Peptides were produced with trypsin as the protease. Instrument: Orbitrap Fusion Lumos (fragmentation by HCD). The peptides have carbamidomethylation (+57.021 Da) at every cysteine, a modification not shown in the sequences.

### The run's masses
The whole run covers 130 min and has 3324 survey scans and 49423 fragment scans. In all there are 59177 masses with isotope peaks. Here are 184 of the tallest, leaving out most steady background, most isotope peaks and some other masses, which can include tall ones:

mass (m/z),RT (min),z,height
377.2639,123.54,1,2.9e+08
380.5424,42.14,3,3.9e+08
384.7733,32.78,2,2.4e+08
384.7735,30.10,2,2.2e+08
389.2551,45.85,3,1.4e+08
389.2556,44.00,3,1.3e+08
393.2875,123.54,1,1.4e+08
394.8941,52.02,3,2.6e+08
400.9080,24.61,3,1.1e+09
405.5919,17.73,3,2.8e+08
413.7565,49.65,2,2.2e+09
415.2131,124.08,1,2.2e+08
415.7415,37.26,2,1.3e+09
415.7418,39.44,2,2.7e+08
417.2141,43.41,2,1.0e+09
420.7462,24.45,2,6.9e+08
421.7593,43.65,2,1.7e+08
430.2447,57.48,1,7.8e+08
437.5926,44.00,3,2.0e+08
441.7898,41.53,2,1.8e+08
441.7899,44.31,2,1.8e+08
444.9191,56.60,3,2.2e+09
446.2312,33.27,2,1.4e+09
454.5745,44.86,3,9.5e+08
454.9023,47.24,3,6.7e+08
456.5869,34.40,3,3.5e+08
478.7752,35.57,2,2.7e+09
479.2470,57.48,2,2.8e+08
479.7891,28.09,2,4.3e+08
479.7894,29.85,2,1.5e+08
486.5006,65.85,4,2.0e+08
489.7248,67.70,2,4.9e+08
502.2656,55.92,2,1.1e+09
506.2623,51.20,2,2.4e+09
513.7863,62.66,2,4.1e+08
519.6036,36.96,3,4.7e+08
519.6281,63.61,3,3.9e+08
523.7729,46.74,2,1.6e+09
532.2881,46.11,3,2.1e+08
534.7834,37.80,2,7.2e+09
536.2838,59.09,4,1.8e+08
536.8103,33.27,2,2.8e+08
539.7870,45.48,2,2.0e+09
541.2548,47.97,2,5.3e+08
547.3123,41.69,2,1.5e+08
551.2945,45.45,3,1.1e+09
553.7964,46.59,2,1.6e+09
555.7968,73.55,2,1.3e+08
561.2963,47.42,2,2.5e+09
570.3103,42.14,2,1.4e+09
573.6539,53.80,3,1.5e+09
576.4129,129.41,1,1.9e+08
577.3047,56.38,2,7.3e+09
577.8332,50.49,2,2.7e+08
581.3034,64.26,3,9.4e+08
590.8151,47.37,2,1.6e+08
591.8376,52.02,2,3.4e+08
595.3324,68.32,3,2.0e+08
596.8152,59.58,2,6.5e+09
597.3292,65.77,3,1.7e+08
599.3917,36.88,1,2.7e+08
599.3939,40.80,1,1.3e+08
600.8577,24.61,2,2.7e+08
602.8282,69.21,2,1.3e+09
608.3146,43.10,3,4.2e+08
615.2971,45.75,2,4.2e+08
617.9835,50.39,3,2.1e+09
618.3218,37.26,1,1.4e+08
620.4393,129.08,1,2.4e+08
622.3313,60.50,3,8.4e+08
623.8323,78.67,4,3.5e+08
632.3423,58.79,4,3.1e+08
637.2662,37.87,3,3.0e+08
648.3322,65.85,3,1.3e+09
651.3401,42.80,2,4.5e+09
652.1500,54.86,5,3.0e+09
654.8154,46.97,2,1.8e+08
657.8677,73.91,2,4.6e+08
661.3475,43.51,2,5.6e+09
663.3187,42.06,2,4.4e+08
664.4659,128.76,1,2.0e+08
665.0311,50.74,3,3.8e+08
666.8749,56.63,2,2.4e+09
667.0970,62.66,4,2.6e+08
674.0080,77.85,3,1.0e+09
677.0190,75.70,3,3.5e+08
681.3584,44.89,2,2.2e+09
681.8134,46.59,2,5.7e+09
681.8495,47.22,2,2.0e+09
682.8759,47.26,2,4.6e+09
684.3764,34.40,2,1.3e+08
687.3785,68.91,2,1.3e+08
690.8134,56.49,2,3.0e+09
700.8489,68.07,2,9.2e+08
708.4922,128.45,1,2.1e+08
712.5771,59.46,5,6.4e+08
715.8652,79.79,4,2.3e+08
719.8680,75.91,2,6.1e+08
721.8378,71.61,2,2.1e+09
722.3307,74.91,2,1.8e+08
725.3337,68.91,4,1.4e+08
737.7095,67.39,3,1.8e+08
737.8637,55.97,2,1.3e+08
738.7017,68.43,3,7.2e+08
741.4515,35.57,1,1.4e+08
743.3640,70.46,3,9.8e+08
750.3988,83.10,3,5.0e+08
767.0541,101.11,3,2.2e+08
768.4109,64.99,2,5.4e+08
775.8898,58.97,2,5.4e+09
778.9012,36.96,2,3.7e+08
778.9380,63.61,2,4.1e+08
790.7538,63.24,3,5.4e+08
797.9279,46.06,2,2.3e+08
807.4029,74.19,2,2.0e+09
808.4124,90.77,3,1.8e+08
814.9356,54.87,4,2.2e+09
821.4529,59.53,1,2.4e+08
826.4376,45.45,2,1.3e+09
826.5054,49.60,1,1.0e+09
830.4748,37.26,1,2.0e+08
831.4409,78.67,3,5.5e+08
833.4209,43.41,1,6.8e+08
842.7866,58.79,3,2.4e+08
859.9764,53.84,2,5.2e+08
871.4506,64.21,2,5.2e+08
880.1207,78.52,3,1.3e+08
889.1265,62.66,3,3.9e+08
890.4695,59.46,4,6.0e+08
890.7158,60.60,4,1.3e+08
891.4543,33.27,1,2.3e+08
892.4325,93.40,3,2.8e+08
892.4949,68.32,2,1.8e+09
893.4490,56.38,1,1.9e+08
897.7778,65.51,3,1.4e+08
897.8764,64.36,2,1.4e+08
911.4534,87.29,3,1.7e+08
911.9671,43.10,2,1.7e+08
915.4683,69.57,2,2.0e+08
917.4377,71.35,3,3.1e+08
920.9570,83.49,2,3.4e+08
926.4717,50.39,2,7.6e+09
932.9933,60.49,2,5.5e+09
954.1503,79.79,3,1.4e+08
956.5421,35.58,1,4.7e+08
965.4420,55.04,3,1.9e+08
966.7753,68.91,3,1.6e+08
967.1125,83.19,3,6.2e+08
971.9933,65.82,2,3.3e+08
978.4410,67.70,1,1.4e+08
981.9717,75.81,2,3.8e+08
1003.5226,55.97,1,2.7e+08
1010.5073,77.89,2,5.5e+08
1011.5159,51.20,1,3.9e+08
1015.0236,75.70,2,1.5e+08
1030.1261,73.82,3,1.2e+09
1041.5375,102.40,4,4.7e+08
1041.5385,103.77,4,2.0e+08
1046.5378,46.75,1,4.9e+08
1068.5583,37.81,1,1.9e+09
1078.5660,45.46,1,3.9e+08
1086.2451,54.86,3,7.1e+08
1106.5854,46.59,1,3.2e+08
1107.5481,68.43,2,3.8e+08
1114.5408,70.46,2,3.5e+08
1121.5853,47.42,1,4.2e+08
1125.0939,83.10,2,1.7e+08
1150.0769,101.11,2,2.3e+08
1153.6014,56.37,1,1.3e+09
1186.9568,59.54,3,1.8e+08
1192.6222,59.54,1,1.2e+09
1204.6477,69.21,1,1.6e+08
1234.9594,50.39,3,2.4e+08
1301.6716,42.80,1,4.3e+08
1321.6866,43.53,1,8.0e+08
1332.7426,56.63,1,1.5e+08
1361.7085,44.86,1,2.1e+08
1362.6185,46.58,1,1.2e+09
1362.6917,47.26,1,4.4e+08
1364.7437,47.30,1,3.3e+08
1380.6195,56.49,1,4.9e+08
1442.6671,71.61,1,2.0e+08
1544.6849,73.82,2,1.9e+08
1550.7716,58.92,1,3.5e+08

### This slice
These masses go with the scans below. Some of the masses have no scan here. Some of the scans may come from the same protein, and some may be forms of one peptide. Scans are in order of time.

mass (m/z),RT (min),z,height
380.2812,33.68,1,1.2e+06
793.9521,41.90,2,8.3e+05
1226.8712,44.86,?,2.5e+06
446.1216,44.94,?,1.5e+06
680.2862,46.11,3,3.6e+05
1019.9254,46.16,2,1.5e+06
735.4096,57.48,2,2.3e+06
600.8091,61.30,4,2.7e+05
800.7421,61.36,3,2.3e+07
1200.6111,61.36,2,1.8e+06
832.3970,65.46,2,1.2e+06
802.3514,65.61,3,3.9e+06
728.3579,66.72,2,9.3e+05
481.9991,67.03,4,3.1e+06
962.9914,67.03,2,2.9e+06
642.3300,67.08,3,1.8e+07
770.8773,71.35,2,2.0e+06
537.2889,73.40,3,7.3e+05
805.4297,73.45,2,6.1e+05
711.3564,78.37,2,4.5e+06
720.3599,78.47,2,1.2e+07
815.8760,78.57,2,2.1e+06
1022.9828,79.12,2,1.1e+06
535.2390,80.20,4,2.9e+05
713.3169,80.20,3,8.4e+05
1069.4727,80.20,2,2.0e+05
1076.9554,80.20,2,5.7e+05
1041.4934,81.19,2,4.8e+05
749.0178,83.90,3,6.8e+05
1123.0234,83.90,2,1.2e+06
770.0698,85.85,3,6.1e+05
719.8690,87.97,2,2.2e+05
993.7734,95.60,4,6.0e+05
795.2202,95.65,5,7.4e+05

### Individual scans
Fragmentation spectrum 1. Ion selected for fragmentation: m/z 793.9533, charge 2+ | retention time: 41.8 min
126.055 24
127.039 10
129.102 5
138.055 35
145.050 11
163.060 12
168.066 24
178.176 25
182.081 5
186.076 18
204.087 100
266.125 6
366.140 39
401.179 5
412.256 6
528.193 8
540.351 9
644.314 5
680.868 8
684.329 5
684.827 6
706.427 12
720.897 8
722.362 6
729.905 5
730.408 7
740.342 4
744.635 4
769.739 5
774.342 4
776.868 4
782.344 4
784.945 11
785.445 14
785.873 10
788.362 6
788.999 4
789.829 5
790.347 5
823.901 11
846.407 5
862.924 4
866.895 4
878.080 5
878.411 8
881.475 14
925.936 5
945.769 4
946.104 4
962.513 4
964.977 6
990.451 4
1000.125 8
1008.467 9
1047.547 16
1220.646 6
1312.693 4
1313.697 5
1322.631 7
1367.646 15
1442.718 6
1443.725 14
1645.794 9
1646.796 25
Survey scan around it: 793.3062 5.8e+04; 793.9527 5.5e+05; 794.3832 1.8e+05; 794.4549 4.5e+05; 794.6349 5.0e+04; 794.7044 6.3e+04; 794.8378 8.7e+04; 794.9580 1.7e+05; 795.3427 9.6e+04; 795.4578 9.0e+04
Top hit: ILGQKPEDGGGFLKK (0.80)
Assignments: 706.427: y7, 1047.547: y10, 680.868: y13²⁺, 412.256: b4, 540.351: b5, 881.475: b8, 1312.693: b13, 720.897: b14²⁺, 129.102: y1-H2O, 784.945: precursor-H2O²⁺, 785.445: precursor-NH3²⁺, 1313.697: b13+i

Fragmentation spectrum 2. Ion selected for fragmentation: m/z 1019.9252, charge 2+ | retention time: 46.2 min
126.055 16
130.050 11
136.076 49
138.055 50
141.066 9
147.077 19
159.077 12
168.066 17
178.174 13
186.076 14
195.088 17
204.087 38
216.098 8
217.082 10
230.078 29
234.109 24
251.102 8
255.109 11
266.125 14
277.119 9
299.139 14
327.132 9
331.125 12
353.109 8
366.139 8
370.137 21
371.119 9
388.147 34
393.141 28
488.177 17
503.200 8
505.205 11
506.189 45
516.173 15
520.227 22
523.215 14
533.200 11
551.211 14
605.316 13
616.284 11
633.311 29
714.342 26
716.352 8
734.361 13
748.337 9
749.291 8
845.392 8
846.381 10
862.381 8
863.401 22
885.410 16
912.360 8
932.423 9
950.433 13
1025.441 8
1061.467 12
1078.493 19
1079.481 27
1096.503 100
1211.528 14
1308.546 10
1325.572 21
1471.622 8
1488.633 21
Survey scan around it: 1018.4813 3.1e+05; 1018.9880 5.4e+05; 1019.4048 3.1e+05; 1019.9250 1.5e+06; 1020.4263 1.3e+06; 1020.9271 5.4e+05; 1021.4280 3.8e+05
Top hit: GTNDYYNDPNGNHLTESQ (0.99)
Assignments: 147.077: y1, 234.109: y2, 714.342: y6, 885.410: y8, 1096.503: y10, 1211.528: y11, 1325.572: y12, 1488.633: y13, 159.077: b2, 388.147: b4, 551.211: b5, 130.050: y1-NH3, 216.098: y2-H2O, 217.082: y2-NH3, 1078.493: y10-H2O, 1079.481: y10-NH3, 1308.546: y12-NH3, 1471.622: y13-NH3, 141.066: b2-H2O, 255.109: b3-H2O, 370.137: b4-H2O, 371.119: b4-NH3, 533.200: b5-H2O, 523.215: a5, 230.078: int. ND, 299.139: int. YY-CO, 327.132: int. YY, 331.125: int. TND, 393.141: int. NDY, 520.227: int. PNGNH, 633.311: int. PNGNHL, 136.076: immonium Y

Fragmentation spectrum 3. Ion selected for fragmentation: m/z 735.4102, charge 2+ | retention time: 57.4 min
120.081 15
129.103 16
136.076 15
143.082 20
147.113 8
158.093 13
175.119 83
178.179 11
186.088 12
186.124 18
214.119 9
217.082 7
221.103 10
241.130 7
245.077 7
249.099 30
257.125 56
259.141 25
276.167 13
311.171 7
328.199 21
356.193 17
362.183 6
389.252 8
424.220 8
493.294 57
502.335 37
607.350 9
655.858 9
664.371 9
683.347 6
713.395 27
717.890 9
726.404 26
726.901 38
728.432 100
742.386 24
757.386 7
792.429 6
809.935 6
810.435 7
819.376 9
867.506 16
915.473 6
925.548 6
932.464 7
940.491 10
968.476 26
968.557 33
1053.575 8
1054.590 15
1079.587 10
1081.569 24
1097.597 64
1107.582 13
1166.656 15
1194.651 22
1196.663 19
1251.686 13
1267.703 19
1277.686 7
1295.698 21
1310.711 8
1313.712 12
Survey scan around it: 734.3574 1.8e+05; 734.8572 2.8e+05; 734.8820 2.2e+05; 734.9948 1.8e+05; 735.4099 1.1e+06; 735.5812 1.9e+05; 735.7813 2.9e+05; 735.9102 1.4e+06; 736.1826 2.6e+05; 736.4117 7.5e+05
Top hit: AANVETRPELITR (0.99)
Assignments: 175.119: y1, 276.167: y2, 389.252: y3, 502.335: y4, 728.432: y6, 493.294: y8²⁺, 607.350: y10²⁺, 664.371: y11²⁺, 143.082: b2, 257.125: b3, 356.193: b4, 742.386: b7, 968.476: b9, 1081.569: b10, 1194.651: b11, 1295.698: b12, 158.093: y1-NH3, 259.141: y2-NH3, 867.506: y7-NH3, 968.557: y8-NH3, 1097.597: y9-NH3, 1196.663: y10-NH3, 1310.711: y11-NH3, 655.858: y11-NH3²⁺, 1277.686: b12-H2O, 328.199: a4, 940.491: a9, 1053.575: a10, 1166.656: a11, 1267.703: a12, 726.404: precursor-H2O²⁺, 726.901: precursor-NH3²⁺, 186.088: int. AN, 186.124: int. NV-CO, 214.119: int. NV

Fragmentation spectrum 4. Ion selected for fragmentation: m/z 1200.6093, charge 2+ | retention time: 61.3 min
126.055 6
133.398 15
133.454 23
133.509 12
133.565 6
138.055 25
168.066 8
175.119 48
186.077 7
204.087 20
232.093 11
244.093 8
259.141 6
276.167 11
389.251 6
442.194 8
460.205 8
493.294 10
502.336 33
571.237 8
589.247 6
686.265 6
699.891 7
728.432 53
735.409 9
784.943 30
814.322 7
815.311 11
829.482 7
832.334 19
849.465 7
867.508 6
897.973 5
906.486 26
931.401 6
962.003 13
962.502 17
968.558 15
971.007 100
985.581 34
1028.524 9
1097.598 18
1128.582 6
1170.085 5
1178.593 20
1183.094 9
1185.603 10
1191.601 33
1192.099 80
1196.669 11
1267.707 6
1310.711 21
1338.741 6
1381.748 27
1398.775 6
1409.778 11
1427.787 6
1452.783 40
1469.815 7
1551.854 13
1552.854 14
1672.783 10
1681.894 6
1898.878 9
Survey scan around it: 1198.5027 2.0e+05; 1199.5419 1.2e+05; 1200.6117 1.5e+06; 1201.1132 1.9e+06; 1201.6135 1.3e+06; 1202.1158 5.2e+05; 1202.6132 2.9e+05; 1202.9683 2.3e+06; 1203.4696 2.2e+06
Relative to scan 3, this peptide measures about 930.40 Da heavier. Shared peaks include scan 3's y1, y2, y3, y4 and y6. Moved by the same mass: that scan's b7 to 1672.783 (b16 here), b9 to 1898.878 (b18 here).
Top hit: SGSLDENEVAANVETRPELITR (0.99)
Assignments: 175.119: y1, 276.167: y2, 389.251: y3, 502.336: y4, 728.432: y6, 985.581: y8, 1398.775: y12, 699.891: y12²⁺, 1469.815: y13, 735.409: y13²⁺, 784.943: y14²⁺, 849.465: y15²⁺, 906.486: y16²⁺, 971.007: y17²⁺, 1028.524: y18²⁺, 1128.582: y20²⁺, 232.093: b3, 460.205: b5, 589.247: b6, 832.334: b8, 931.401: b9, 1672.783: b16, 1898.878: b18, 259.141: y2-NH3, 867.508: y7-NH3, 968.558: y8-NH3, 1097.598: y9-NH3, 1196.669: y10-NH3, 1310.711: y11-NH3, 1381.748: y12-NH3, 1452.783: y13-NH3, 1551.854: y14-NH3, 897.973: y16-NH3²⁺, 962.003: y17-H2O²⁺, 962.502: y17-NH3²⁺, 442.194: b5-H2O, 571.237: b6-H2O, 686.265: b7-NH3, 814.322: b8-H2O, 815.311: b8-NH3, 1191.601: precursor-H2O²⁺, 1192.099: precursor-NH3²⁺, 244.093: int. EN, 1552.854: y14-NH3+i

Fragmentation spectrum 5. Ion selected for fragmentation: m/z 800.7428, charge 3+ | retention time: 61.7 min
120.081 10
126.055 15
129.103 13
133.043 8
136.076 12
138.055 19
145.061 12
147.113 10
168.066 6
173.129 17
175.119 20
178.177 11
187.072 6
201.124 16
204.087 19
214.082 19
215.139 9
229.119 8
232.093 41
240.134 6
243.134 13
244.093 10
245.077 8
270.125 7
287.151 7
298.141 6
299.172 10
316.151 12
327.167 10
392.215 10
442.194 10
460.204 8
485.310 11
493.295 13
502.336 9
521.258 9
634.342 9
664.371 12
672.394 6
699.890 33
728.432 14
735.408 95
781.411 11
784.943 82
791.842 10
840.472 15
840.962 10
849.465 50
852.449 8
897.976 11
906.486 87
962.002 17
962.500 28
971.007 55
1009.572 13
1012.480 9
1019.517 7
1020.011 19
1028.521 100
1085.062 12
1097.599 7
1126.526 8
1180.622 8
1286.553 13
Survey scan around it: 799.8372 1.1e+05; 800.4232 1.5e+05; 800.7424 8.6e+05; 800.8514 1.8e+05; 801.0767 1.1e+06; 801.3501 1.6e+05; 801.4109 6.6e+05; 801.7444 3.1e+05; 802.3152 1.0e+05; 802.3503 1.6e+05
Same neutral mass as scan 4, at another charge and at about the same time. Shared peaks include scan 4's y6, y12²⁺, y13²⁺, y14²⁺, y15²⁺, y16²⁺, y17²⁺ and y18²⁺.
Top hit: SGSLDENEVAANVETRPELITR (0.99)
Assignments: 175.119: y1, 502.336: y4, 728.432: y6, 493.295: y8²⁺, 664.371: y11²⁺, 699.890: y12²⁺, 735.408: y13²⁺, 784.943: y14²⁺, 849.465: y15²⁺, 906.486: y16²⁺, 971.007: y17²⁺, 1028.521: y18²⁺, 1085.062: y19²⁺, 145.061: b2, 232.093: b3, 460.204: b5, 485.310: y4-NH3, 1097.599: y9-NH3, 897.976: y16-NH3²⁺, 962.002: y17-H2O²⁺, 962.500: y17-NH3²⁺, 1019.517: y18-H2O²⁺, 1020.011: y18-NH3²⁺, 214.082: b3-H2O, 327.167: b4-H2O, 442.194: b5-H2O, 173.129: int. SL-CO, 201.124: int. SL, 215.139: int. IT, 229.119: int. LD, 243.134: int. EL, 244.093: int. EN, 245.077: int. DE, 298.141: int. SLD-H2O, 316.151: int. SLD

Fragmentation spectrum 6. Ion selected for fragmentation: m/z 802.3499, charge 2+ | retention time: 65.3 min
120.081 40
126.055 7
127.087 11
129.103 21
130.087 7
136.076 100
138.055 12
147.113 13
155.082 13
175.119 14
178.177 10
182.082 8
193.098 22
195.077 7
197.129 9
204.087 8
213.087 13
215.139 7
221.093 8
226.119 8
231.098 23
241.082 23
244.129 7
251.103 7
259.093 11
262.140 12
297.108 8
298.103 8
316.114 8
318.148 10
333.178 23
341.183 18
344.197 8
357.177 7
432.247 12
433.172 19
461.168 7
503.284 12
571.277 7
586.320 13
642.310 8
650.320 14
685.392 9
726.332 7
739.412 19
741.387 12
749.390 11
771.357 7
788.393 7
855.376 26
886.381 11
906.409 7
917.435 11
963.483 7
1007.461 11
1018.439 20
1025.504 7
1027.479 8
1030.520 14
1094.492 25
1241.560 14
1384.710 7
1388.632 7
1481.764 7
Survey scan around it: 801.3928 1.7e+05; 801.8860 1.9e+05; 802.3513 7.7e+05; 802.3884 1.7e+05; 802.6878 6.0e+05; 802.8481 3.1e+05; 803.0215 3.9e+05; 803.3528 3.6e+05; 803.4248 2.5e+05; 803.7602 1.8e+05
Top hit: HFANANAEYFAADY (0.80)
Assignments: 182.082: y1, 297.108: y2, 726.332: b7, 855.376: b8, 1018.439: b9, 120.081: immonium F, 136.076: immonium Y

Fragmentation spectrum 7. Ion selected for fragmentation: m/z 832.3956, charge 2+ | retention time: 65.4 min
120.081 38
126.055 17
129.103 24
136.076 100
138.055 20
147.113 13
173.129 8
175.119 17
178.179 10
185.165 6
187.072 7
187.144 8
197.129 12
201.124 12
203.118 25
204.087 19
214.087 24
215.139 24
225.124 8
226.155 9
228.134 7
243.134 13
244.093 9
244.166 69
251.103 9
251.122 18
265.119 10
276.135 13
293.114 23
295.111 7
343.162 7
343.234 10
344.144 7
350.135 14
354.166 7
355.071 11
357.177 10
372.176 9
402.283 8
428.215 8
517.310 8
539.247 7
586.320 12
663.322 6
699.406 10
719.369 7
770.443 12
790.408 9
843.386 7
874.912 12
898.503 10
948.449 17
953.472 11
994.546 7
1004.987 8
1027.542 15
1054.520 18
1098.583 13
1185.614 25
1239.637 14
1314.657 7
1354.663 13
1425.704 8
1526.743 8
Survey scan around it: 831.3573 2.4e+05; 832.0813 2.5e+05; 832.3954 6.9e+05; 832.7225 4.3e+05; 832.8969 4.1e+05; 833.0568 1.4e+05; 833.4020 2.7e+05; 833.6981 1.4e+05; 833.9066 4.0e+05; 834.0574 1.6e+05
Top hit: ADYESAEQALNEVPK (0.99)
Assignments: 147.113: y1, 244.166: y2, 343.234: y3, 586.320: y5, 699.406: y6, 770.443: y7, 898.503: y8, 1027.542: y9, 1098.583: y10, 1185.614: y11, 1314.657: y12, 187.072: b2, 350.135: b3, 129.103: y1-H2O, 226.155: y2-H2O, 343.162: int. NEV, 357.177: int. LNE, 428.215: int. ALNE, 136.076: immonium Y

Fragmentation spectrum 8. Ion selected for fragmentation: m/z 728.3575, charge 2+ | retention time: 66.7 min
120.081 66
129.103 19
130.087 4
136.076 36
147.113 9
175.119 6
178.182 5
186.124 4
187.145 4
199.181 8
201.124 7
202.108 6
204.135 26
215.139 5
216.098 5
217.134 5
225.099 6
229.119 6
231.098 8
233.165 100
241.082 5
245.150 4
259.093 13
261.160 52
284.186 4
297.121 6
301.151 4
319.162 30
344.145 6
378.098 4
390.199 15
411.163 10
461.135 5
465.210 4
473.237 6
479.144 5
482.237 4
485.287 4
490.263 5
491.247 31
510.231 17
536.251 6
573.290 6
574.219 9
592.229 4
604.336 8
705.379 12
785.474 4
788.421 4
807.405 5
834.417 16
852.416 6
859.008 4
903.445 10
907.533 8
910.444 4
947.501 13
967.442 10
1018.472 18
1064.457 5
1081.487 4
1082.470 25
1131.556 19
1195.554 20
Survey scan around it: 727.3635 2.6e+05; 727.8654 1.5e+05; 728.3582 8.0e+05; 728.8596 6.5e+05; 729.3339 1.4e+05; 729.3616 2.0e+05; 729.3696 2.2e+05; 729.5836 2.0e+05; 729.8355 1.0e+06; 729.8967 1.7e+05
Top hit: FLLDDM[Oxidation]TITAN[Deamidated]GK (0.99)
Assignments: 147.113: y1, 204.135: y2, 319.162: y3, 390.199: y4, 491.247: y5, 604.336: y6, 705.379: y7, 852.416: y8, 967.442: y9, 1082.470: y10, 1195.554: y11, 261.160: b2, 129.103: y1-H2O, 130.087: y1-NH3, 186.124: y2-H2O, 301.151: y3-H2O, 473.237: y5-H2O, 788.421: y8-CH4SO, 903.445: y9-CH4SO, 1018.472: y10-CH4SO, 1064.457: y10-H2O, 1131.556: y11-CH4SO, 233.165: a2, 187.145: int. TI-CO, 201.124: int. LD-CO, 215.139: int. TI, 229.119: int. LD, 344.145: int. LDD, 378.098: int. DDM[Oxidation], 479.144: int. DDM[Oxidation]T, 120.081: immonium F

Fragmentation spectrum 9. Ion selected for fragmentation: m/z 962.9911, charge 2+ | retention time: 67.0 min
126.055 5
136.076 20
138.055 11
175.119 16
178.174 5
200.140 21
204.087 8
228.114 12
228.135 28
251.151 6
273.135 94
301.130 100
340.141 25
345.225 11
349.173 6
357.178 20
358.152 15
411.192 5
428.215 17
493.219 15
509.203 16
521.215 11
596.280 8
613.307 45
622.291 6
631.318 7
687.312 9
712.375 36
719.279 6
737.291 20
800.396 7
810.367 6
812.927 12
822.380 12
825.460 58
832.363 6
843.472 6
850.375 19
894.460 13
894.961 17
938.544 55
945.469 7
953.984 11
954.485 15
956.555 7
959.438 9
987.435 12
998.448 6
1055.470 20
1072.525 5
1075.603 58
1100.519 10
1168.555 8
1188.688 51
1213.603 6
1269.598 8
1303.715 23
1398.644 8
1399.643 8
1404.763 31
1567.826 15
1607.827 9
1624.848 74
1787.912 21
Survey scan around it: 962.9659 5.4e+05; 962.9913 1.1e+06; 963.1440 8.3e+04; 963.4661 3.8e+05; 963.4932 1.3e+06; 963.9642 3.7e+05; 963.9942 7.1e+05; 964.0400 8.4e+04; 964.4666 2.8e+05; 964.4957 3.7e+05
Top hit: HYGYTDLHLLVGND[Dehydrated]GLR (0.85)
Assignments: 175.119: y1, 345.225: y3, 613.307: y6, 712.375: y7, 825.460: y8, 938.544: y9, 1075.603: y10, 1188.688: y11, 1303.715: y12, 1404.763: y13, 1567.826: y14, 1624.848: y15, 812.927: y15²⁺, 1787.912: y16, 894.460: y16²⁺, 301.130: b2, 358.152: b3, 521.215: b4, 737.291: b6, 850.375: b7, 987.435: b8, 1100.519: b9, 1213.603: b10, 596.280: y6-NH3, 1607.827: y15-NH3, 340.141: b3-H2O, 719.279: b6-H2O, 832.363: b7-H2O, 273.135: a2, 493.219: a4, 822.380: a7, 959.438: a8, 1072.525: a9, 953.984: precursor-H2O²⁺, 251.151: int. LH, 136.076: immonium Y, 894.961: y16²⁺+i, 954.485: precursor-H2O²⁺+i

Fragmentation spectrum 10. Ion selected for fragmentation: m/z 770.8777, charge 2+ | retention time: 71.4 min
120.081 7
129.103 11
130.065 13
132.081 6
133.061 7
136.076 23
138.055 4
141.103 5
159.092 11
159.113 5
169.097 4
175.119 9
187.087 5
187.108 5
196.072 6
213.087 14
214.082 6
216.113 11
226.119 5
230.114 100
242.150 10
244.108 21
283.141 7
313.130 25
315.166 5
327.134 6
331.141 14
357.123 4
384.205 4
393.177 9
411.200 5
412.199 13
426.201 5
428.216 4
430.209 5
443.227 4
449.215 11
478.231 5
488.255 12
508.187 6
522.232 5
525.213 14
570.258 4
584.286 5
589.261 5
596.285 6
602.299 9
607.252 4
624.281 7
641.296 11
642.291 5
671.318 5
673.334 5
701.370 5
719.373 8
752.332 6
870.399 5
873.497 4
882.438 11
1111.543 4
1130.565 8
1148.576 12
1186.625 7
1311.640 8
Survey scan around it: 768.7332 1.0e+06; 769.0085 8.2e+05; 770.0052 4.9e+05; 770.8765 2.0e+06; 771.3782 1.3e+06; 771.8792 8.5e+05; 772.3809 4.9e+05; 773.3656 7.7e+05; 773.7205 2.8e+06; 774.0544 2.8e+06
Top hit: GWSVLQADKYYPN (0.99)
Assignments: 133.061: y1, 230.114: y2, 393.177: y3, 870.399: y7, 1111.543: y9, 244.108: b2, 331.141: b3, 430.209: b4, 1148.576: b10, 1311.640: b11, 213.087: y2-NH3, 313.130: b3-H2O, 412.199: b4-H2O, 1130.565: b10-H2O, 216.113: a2, 159.113: int. SV-CO, 169.097: int. SV-H2O, 187.108: int. SV, 242.150: int. LQ, 315.166: int. ADK, 327.134: int. YY, 428.216: int. LQAD, 443.227: int. QADK, 478.231: int. ADKY, 570.258: int. DKYY, 136.076: immonium Y, 159.092: immonium W

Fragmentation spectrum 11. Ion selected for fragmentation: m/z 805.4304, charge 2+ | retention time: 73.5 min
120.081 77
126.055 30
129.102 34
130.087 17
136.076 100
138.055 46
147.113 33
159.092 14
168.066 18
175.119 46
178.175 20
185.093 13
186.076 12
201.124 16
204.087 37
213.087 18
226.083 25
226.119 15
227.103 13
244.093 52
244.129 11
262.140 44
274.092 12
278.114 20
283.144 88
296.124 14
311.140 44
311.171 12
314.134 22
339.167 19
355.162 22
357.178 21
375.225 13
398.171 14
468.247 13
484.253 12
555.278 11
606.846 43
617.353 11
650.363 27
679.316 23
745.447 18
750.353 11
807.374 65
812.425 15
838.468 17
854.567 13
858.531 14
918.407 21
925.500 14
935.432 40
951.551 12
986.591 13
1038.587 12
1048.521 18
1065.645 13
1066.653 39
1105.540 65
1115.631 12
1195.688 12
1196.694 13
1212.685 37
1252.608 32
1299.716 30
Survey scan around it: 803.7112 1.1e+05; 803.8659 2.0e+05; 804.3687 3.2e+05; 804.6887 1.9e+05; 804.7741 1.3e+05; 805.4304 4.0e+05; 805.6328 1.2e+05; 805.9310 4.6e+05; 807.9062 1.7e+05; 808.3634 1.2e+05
Top hit: YFSPEQLKEIIDK (0.99)
Assignments: 147.113: y1, 262.140: y2, 375.225: y3, 617.353: y5, 745.447: y6, 858.531: y7, 986.591: y8, 1115.631: y9, 1212.685: y10, 606.846: y10²⁺, 1299.716: y11, 650.363: y11²⁺, 311.140: b2, 398.171: b3, 129.102: y1-H2O, 130.087: y1-NH3, 244.129: y2-H2O, 283.144: a2, 185.093: int. SP, 227.103: int. PE, 296.124: int. SPE-H2O, 314.134: int. SPE, 355.162: int. PEQ, 468.247: int. PEQL, 120.081: immonium F, 136.076: immonium Y

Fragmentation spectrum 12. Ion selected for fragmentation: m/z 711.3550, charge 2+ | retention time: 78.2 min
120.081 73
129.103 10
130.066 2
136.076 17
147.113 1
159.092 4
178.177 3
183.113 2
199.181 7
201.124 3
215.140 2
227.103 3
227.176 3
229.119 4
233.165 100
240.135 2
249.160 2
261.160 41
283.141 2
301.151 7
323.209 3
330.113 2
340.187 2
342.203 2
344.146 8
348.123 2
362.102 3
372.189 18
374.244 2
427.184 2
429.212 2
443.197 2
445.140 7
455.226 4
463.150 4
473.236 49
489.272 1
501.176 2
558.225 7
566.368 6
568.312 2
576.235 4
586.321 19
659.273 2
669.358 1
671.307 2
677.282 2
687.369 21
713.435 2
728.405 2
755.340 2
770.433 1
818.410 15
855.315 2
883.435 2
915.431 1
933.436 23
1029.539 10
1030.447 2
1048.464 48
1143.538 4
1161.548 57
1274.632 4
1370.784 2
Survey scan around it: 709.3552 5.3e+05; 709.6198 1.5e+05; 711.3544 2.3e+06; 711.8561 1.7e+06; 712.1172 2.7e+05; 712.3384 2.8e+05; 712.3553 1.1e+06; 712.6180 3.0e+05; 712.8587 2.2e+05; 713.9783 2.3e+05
Against scan 8, this peptide measures about 34.00 Da lighter. Shared peaks include that scan's b2 and y1. Moved by the same mass: that scan's y8 to 818.410, y9 to 933.436, y10 to 1048.464, y11 to 1161.548.
Top hit: FLLDDMTITAN[Ammonia-loss]GK (0.75)
Assignments: 147.113: y1, 301.151: y3, 372.189: y4, 473.236: y5, 586.321: y6, 687.369: y7, 818.410: y8, 933.436: y9, 1048.464: y10, 1161.548: y11, 1274.632: y12, 261.160: b2, 374.244: b3, 489.272: b4, 129.103: y1-H2O, 283.141: y3-H2O, 455.226: y5-H2O, 568.312: y6-H2O, 669.358: y7-H2O, 915.431: y9-H2O, 1030.447: y10-H2O, 1143.538: y11-H2O, 233.165: a2, 199.181: int. LL-CO, 201.124: int. LD-CO, 215.140: int. TI, 227.176: int. LL, 229.119: int. LD, 330.113: int. DMT-H2O, 342.203: int. LLD, 344.146: int. LDD, 348.123: int. DMT, 362.102: int. DDM, 463.150: int. DDMT, 120.081: immonium F

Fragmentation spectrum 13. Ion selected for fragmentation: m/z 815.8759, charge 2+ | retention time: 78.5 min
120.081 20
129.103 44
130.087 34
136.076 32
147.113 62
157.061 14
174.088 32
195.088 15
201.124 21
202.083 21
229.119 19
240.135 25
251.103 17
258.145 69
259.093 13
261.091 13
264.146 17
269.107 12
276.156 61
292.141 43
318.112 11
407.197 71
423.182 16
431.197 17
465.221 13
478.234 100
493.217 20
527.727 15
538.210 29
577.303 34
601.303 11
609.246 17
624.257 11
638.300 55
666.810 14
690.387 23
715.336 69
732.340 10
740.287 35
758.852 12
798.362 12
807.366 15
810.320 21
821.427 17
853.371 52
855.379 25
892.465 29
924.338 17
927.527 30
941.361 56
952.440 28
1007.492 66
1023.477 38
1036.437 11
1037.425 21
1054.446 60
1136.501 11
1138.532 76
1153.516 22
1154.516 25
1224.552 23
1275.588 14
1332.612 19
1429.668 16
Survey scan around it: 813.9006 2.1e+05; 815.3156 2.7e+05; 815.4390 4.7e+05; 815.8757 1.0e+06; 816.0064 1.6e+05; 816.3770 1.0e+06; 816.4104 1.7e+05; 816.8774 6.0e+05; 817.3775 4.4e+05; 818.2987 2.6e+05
Top hit: NSPGHMDAMLVAMEK (0.99)
Assignments: 147.113: y1, 276.156: y2, 407.197: y3, 478.234: y4, 577.303: y5, 690.387: y6, 821.427: y7, 892.465: y8, 1007.492: y9, 1138.532: y10, 1275.588: y11, 638.300: y11²⁺, 1332.612: y12, 666.810: y12²⁺, 1429.668: y13, 715.336: y13²⁺, 758.852: y14²⁺, 202.083: b2, 493.217: b5, 624.257: b6, 810.320: b8, 941.361: b9, 1054.446: b10, 527.727: b10²⁺, 1153.516: b11, 1224.552: b12, 129.103: y1-H2O, 130.087: y1-NH3, 258.145: y2-H2O, 924.338: b9-NH3, 1036.437: b10-H2O, 1037.425: b10-NH3, 174.088: a2, 465.221: a5, 807.366: precursor-NH3²⁺, 195.088: int. GH, 261.091: int. ME, 269.107: int. HM, 292.141: int. PGH, 318.112: int. MDA, 423.182: int. PGHM, 431.197: int. DAML, 538.210: int. PGHMD, 609.246: int. PGHMDA, 1154.516: b11+i

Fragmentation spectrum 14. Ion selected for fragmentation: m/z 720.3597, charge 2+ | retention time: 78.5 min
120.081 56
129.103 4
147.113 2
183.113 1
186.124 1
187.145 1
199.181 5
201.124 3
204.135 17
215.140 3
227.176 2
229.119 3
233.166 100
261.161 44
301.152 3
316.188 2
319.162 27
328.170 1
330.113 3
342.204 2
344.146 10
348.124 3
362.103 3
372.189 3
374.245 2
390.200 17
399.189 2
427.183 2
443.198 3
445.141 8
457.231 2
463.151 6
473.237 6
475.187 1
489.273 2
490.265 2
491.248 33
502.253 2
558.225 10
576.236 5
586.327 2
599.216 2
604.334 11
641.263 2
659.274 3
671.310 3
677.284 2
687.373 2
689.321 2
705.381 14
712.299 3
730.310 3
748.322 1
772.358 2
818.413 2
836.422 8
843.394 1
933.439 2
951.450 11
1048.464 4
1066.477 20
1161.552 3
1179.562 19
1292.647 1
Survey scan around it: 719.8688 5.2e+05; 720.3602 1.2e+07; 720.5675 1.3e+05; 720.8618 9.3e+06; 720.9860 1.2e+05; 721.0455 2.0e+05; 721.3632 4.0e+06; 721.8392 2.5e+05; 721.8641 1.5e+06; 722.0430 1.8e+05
Relative to scan 8, the neutral mass is about 16.00 Da lighter. The peaks in common include scan 8's b2, y1, y2, y3, y4, y5, y6 and y7. Moved by the same mass: scan 8's y8 to 836.422, y9 to 951.450, y10 to 1066.477, y11 to 1179.562.
Top hit: FLLDDMTITAN[Deamidated]GK (0.99)
Assignments: 147.113: y1, 204.135: y2, 319.162: y3, 390.200: y4, 491.248: y5, 604.334: y6, 705.381: y7, 836.422: y8, 951.450: y9, 1066.477: y10, 1179.562: y11, 1292.647: y12, 261.161: b2, 374.245: b3, 489.273: b4, 129.103: y1-H2O, 186.124: y2-H2O, 301.152: y3-H2O, 372.189: y4-H2O, 473.237: y5-H2O, 586.327: y6-H2O, 687.373: y7-H2O, 818.413: y8-H2O, 933.439: y9-H2O, 1048.464: y10-H2O, 1161.552: y11-H2O, 233.166: a2, 187.145: int. TI-CO, 199.181: int. LL-CO, 201.124: int. LD-CO, 215.140: int. TI, 227.176: int. LL, 229.119: int. LD, 316.188: int. TIT, 330.113: int. DMT-H2O, 342.204: int. LLD, 344.146: int. LDD, 348.124: int. DMT, 362.103: int. DDM, 457.231: int. LLDD, 463.151: int. DDMT, 475.187: int. LDDM, 120.081: immonium F

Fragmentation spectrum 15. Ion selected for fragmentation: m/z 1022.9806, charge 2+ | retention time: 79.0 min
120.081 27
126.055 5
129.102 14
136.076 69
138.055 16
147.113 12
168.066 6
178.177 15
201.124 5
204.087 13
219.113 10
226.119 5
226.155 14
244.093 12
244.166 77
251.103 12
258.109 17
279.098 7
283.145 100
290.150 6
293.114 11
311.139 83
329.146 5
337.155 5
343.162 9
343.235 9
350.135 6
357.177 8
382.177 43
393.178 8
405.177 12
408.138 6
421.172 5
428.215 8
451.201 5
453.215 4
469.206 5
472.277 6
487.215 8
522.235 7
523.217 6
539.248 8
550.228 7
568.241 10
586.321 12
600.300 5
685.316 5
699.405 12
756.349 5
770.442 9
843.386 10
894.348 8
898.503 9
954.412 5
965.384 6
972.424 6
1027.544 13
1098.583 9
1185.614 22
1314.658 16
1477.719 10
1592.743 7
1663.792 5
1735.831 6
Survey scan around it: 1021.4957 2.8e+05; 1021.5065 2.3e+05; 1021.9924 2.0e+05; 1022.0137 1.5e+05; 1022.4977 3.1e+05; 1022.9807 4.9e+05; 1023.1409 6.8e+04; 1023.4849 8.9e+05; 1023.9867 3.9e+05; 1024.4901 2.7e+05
Relative to scan 7, this peptide measures about 381.17 Da heavier. The peaks in common include that scan's y5, y6, y7, y8, y9, y10, y11 and y12. Shifted by that mass: that scan's b2 to 568.241 (b5 here).
Top hit: YFAADYESAEQALNEVPK (0.99)
Assignments: 147.113: y1, 244.166: y2, 343.235: y3, 472.277: y4, 586.321: y5, 699.405: y6, 770.442: y7, 898.503: y8, 1027.544: y9, 1098.583: y10, 1185.614: y11, 1314.658: y12, 1477.719: y13, 1592.743: y14, 1663.792: y15, 311.139: b2, 382.177: b3, 453.215: b4, 568.241: b5, 129.102: y1-H2O, 226.155: y2-H2O, 550.228: b5-H2O, 283.145: a2, 219.113: int. FA, 244.093: int. NE, 251.103: int. DY-CO, 258.109: int. EQ, 279.098: int. DY, 290.150: int. FAA, 293.114: int. YE, 329.146: int. AEQ, 343.162: int. NEV, 350.135: int. ADY, 357.177: int. LNE, 405.177: int. FAAD, 408.138: int. DYE, 421.172: int. AADY, 428.215: int. ALNE, 120.081: immonium F, 136.076: immonium Y

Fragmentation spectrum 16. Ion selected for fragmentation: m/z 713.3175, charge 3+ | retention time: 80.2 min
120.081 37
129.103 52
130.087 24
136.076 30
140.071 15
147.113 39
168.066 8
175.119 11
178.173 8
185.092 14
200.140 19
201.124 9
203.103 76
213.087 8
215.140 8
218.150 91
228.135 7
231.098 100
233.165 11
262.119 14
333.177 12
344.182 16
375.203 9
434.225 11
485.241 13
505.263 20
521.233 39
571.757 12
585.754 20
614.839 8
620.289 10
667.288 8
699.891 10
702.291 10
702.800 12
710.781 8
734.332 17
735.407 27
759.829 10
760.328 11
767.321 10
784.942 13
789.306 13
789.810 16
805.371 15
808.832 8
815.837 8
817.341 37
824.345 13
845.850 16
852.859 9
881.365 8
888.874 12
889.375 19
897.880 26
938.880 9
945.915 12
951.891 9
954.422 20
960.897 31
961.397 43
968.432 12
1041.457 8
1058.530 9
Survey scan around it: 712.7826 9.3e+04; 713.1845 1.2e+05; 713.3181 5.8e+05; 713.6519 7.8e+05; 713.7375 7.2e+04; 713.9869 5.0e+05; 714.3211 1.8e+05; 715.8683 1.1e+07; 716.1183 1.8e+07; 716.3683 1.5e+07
Top hit: TEIFNIGLDEYANDATDAK with a calcium ion in place of two protons (+37.947 Da) (unlocalised) (0.90)
Assignments: 147.113: y1, 218.150: y2, 333.177: y3, 434.225: y4, 505.263: y5, 620.289: y6, 734.332: y7, 805.371: y8, 968.432: y9, 710.781: y13²⁺, 767.321: y14²⁺, 824.345: y15²⁺, 897.880: y16²⁺, 954.422: y17²⁺, 231.098: b2, 344.182: b3, 1041.457: b9, 129.103: y1-H2O, 130.087: y1-NH3, 200.140: y2-H2O, 201.124: y2-NH3, 815.837: y15-NH3²⁺, 888.874: y16-H2O²⁺, 945.915: y17-NH3²⁺, 213.087: b2-H2O, 203.103: a2, 228.135: int. NI, 262.119: int. FN, 375.203: int. IFN, 120.081: immonium F, 136.076: immonium Y, 889.375: y16-H2O²⁺+i

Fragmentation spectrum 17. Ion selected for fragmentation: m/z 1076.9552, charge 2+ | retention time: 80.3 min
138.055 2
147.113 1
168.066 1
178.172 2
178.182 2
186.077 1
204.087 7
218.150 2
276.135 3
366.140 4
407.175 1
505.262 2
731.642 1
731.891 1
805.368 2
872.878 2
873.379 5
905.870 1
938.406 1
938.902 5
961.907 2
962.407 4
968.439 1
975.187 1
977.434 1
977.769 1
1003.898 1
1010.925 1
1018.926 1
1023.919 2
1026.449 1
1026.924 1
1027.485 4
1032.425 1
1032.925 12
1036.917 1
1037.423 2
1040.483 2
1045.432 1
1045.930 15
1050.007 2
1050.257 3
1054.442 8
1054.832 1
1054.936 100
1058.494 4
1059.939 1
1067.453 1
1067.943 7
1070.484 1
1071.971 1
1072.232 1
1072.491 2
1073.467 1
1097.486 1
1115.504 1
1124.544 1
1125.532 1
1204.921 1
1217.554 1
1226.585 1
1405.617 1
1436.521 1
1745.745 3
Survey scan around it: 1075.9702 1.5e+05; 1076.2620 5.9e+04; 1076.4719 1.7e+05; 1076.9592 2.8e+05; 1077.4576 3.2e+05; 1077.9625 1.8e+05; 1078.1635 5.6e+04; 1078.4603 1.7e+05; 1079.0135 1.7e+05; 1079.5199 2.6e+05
Top hit: TEIFNIGLDEYANDATDAK plus an iron(III) ion in place of three protons (+52.911 Da), site not determined (0.40)
Assignments: 147.113: y1, 218.150: y2, 505.262: y5, 805.368: y8, 968.439: y9, 1097.486: y10, 961.907: y17²⁺, 1067.943: precursor-H2O²⁺

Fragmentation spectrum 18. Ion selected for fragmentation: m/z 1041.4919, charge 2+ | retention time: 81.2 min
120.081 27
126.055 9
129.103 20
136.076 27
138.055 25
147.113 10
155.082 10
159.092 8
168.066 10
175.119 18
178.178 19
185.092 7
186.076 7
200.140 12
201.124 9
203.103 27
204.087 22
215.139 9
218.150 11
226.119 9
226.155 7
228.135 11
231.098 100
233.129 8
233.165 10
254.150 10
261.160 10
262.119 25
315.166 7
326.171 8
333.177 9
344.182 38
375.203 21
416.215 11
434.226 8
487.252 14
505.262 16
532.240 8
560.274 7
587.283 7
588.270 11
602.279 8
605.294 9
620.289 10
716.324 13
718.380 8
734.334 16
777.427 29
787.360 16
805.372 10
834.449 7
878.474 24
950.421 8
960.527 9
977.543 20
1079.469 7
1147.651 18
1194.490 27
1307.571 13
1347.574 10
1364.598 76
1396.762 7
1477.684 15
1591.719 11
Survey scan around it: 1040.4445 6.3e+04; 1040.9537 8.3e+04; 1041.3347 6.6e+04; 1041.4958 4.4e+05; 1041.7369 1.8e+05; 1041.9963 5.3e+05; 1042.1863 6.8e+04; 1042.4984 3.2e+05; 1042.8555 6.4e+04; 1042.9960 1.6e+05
Top hit: not identified

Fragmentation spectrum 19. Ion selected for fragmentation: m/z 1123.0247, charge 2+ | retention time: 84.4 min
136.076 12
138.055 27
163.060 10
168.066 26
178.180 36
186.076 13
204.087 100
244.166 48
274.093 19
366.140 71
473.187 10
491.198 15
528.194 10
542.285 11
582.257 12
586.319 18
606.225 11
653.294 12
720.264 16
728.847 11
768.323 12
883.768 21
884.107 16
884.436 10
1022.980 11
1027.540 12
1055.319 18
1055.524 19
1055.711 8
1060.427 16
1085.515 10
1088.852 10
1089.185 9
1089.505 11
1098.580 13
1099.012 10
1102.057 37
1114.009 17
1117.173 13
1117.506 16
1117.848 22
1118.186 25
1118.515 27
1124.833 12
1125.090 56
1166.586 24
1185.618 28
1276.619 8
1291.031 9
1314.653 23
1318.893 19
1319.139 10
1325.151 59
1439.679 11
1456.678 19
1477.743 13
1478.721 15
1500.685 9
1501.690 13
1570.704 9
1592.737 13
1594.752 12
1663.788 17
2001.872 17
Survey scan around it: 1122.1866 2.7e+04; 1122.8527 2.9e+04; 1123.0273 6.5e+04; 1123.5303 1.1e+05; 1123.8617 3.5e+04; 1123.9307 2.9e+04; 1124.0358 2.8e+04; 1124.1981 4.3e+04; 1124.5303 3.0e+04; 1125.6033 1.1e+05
Against scan 15, the neutral mass is about 200.09 Da heavier. The peaks in common include that scan's y2, y5, y9, y10, y11, y12, y14 and y15. Shifted by that mass: scan 15's b3 to 582.257 (b5 here), b4 to 653.294 (b6 here), b5 to 768.323 (b7 here).
Top hit: AEYFAADYESAEQALNEVPK (0.99)
Assignments: 244.166: y2, 586.319: y5, 1027.540: y9, 1098.580: y10, 1185.618: y11, 1314.653: y12, 1592.737: y14, 1663.788: y15, 1022.980: y18²⁺, 582.257: b5, 653.294: b6, 768.323: b7, 1060.427: b9, 2001.872: b18, 1114.009: precursor-H2O²⁺, 136.076: immonium Y

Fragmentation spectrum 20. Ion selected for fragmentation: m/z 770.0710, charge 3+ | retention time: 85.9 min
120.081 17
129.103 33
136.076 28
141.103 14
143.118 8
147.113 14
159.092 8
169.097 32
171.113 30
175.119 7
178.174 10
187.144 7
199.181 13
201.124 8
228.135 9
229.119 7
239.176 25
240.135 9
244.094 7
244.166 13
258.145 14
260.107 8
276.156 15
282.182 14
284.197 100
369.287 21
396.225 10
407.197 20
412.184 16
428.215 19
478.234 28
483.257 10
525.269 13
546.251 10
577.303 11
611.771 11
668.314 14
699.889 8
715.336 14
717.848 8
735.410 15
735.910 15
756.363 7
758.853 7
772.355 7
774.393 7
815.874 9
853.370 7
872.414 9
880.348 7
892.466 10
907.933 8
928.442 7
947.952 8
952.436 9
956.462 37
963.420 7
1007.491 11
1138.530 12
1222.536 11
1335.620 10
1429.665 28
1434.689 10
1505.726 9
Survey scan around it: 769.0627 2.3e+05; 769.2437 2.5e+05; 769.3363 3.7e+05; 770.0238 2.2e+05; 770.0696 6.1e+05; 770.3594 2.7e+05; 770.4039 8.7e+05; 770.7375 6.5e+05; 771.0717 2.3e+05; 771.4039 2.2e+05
Against scan 13, this peptide measures about 677.45 Da heavier. Shared peaks include that scan's y4, y5, y8, y9, y10, y13, y13²⁺ and y14²⁺.
Top hit: IGLIPAINSPGHMDAMLVAMEK (0.99)
Assignments: 147.113: y1, 276.156: y2, 407.197: y3, 478.234: y4, 577.303: y5, 892.466: y8, 1007.491: y9, 1138.530: y10, 1429.665: y13, 715.336: y13²⁺, 758.853: y14²⁺, 815.874: y15²⁺, 872.414: y16²⁺, 907.933: y17²⁺, 956.462: y18²⁺, 171.113: b2, 284.197: b3, 129.103: y1-H2O, 258.145: y2-H2O, 947.952: y18-NH3²⁺, 143.118: a2, 141.103: int. PA-CO, 169.097: int. PA, 228.135: int. IN, 282.182: int. IPA, 396.225: int. PAIN, 483.257: int. PAINS

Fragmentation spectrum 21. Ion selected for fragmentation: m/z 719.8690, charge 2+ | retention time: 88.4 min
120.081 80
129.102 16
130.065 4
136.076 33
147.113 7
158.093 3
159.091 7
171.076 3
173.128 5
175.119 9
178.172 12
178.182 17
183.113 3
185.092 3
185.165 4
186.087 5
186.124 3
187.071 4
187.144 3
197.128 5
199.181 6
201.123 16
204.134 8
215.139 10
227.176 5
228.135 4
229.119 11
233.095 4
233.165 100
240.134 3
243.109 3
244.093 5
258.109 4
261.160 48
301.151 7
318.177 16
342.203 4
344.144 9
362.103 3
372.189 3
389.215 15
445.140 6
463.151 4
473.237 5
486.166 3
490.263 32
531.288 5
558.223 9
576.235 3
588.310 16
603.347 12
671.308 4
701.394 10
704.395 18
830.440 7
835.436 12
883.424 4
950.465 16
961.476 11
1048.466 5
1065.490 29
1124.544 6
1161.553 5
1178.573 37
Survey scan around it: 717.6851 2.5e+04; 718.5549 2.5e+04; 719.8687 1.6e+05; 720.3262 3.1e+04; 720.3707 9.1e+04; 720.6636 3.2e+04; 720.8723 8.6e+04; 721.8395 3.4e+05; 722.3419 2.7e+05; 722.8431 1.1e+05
Relative to scan 14, this peptide measures about 0.98 Da lighter. The peaks in common include that scan's b2, y1 and y2. Shifted by that mass: scan 14's y3 to 318.177, y4 to 389.215, y5 to 490.263, y6 to 603.347, y7 to 704.395.
Top hit: FLLDDMTITANGK (0.99)
Assignments: 147.113: y1, 204.134: y2, 318.177: y3, 389.215: y4, 490.263: y5, 603.347: y6, 704.395: y7, 835.436: y8, 950.465: y9, 1065.490: y10, 1178.573: y11, 261.160: b2, 129.102: y1-H2O, 186.124: y2-H2O, 301.151: y3-NH3, 372.189: y4-NH3, 473.237: y5-NH3, 1048.466: y10-NH3, 1161.553: y11-NH3, 233.165: a2, 158.093: int. AN-CO, 186.087: int. AN, 187.144: int. TI-CO, 197.128: int. TI-H2O, 199.181: int. LL-CO, 201.123: int. LD-CO, 215.139: int. TI, 227.176: int. LL, 229.119: int. LD, 233.095: int. MT, 243.109: int. ANG, 342.203: int. LLD, 344.144: int. LDD, 362.103: int. DDM, 463.151: int. DDMT, 120.081: immonium F
Apparently also in the isolation window: EMQDAFQNAYMELGGLGER, 3+, precursor 720.33. Ions: 175.119: y1, 531.288: y5, 588.310: y6, 701.394: y7, 830.440: y8, 961.476: y9, 1124.544: y10

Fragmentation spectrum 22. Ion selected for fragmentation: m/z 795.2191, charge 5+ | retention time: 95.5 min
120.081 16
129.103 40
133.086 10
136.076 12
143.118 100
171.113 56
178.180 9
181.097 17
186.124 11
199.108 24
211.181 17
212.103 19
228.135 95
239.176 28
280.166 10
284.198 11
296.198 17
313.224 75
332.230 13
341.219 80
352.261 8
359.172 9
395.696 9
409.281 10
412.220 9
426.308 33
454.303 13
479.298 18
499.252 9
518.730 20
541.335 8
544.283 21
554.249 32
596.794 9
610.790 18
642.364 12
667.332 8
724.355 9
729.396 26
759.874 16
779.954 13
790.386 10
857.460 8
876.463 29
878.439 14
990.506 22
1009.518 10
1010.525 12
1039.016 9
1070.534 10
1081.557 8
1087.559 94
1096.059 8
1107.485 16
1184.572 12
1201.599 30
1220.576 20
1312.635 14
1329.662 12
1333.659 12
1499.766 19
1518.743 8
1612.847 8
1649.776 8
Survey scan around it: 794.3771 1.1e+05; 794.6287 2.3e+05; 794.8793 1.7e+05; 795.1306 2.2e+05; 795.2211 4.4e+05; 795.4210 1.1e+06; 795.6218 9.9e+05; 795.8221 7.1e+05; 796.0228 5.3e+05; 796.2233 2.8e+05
Top hit: GIGLIPTVNSPGHMDAILNAMKELGIQNPNFSYFGKK (0.90)
Assignments: 332.230: y3, 479.298: y4, 642.364: y5, 729.396: y6, 876.463: y7, 990.506: y8, 1087.559: y9, 544.283: y9²⁺, 1201.599: y10, 1329.662: y11, 1499.766: y13, 1612.847: y14, 171.113: b2, 228.135: b3, 341.219: b4, 454.303: b5, 129.103: y1-H2O, 1070.534: y9-NH3, 1184.572: y10-NH3, 1312.635: y11-NH3, 143.118: a2, 313.224: a4, 426.308: a5, 181.097: int. PT-H2O, 186.124: int. GK, 199.108: int. PT, 212.103: int. NP, 284.198: int. IGL, 359.172: int. PNF, 412.220: int. PTVN, 499.252: int. PTVNS, 120.081: immonium F, 136.076: immonium Y

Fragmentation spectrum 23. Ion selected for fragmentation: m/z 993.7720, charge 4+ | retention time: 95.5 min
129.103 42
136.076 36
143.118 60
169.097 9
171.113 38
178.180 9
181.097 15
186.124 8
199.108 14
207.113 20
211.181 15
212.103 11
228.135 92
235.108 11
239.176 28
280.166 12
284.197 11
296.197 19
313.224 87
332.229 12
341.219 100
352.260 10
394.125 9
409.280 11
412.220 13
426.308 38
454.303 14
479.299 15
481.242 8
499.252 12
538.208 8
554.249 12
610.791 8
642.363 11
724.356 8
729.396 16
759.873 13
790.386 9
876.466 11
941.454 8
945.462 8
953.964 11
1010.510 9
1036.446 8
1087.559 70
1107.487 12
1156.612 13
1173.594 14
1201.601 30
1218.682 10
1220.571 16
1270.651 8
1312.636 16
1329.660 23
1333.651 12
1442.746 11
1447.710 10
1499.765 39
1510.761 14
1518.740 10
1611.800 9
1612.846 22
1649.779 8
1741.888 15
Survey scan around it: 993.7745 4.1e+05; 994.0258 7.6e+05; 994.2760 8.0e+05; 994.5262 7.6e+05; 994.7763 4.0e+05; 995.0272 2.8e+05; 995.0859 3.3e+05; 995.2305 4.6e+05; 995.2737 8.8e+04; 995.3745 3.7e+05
The same neutral mass as scan 22, at another charge and at about the same time. Shared peaks include that scan's y5, y6, y7, y9, y10, y11, y13 and y14.
Top hit: GIGLIPTVNSPGHMDAILNAMKELGIQNPNFSYFGKK (0.90)
Assignments: 332.229: y3, 479.299: y4, 642.363: y5, 729.396: y6, 876.466: y7, 1087.559: y9, 1201.601: y10, 1329.660: y11, 1442.746: y12, 1499.765: y13, 1612.846: y14, 1741.888: y15, 1510.761: y27²⁺, 1173.594: y32³⁺, 171.113: b2, 228.135: b3, 341.219: b4, 454.303: b5, 129.103: y1-H2O, 1312.636: y11-NH3, 143.118: a2, 313.224: a4, 426.308: a5, 181.097: int. PT-H2O, 186.124: int. GK, 199.108: int. PT, 207.113: int. FS-CO, 212.103: int. NP, 235.108: int. FS, 284.197: int. IGL, 412.220: int. PTVN, 499.252: int. PTVNS, 538.208: int. PGHMD, 136.076: immonium Y

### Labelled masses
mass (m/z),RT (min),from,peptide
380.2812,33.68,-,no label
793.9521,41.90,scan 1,ILGQKPEDGGGFLKK (uncertain)
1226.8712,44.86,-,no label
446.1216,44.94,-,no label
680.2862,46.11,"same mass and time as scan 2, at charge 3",GTNDYYNDPNGNHLTESQ
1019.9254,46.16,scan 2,GTNDYYNDPNGNHLTESQ
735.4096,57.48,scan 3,AANVETRPELITR
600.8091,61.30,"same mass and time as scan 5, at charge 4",SGSLDENEVAANVETRPELITR
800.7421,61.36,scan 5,SGSLDENEVAANVETRPELITR
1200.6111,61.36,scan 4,SGSLDENEVAANVETRPELITR
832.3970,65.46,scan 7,ADYESAEQALNEVPK
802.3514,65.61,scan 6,HFANANAEYFAADY (uncertain)
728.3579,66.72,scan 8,FLLDDM[Oxidation]TITAN[Deamidated]GK
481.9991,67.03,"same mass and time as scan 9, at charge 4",HYGYTDLHLLVGND[Dehydrated]GLR
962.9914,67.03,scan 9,HYGYTDLHLLVGND[Dehydrated]GLR
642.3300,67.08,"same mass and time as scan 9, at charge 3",HYGYTDLHLLVGND[Dehydrated]GLR
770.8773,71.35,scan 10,GWSVLQADKYYPN
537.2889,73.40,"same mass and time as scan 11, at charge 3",YFSPEQLKEIIDK
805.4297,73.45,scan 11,YFSPEQLKEIIDK
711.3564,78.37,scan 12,FLLDDMTITAN[Ammonia-loss]GK (uncertain)
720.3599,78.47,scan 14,FLLDDMTITAN[Deamidated]GK
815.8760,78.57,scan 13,NSPGHMDAMLVAMEK
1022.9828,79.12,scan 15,YFAADYESAEQALNEVPK
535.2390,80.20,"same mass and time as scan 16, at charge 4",TEIFNIGLDEYANDATDAK + a calcium ion in place of two protons (+37.947 Da) (site open)
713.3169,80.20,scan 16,"TEIFNIGLDEYANDATDAK, carrying a calcium ion in place of two protons (+37.947 Da) at an undetermined site"
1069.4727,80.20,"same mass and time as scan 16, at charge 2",TEIFNIGLDEYANDATDAK + a calcium ion in place of two protons (+37.947 Da) (site open)
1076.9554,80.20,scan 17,TEIFNIGLDEYANDATDAK with an iron(III) ion in place of three protons (+52.911 Da) (unlocalised) (only a guess)
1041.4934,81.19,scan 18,no label
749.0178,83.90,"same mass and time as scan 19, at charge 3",AEYFAADYESAEQALNEVPK
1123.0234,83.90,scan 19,AEYFAADYESAEQALNEVPK
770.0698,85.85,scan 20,IGLIPAINSPGHMDAMLVAMEK
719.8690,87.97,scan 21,FLLDDMTITANGK
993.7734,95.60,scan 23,GIGLIPTVNSPGHMDAILNAMKELGIQNPNFSYFGKK
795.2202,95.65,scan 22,GIGLIPTVNSPGHMDAILNAMKELGIQNPNFSYFGKK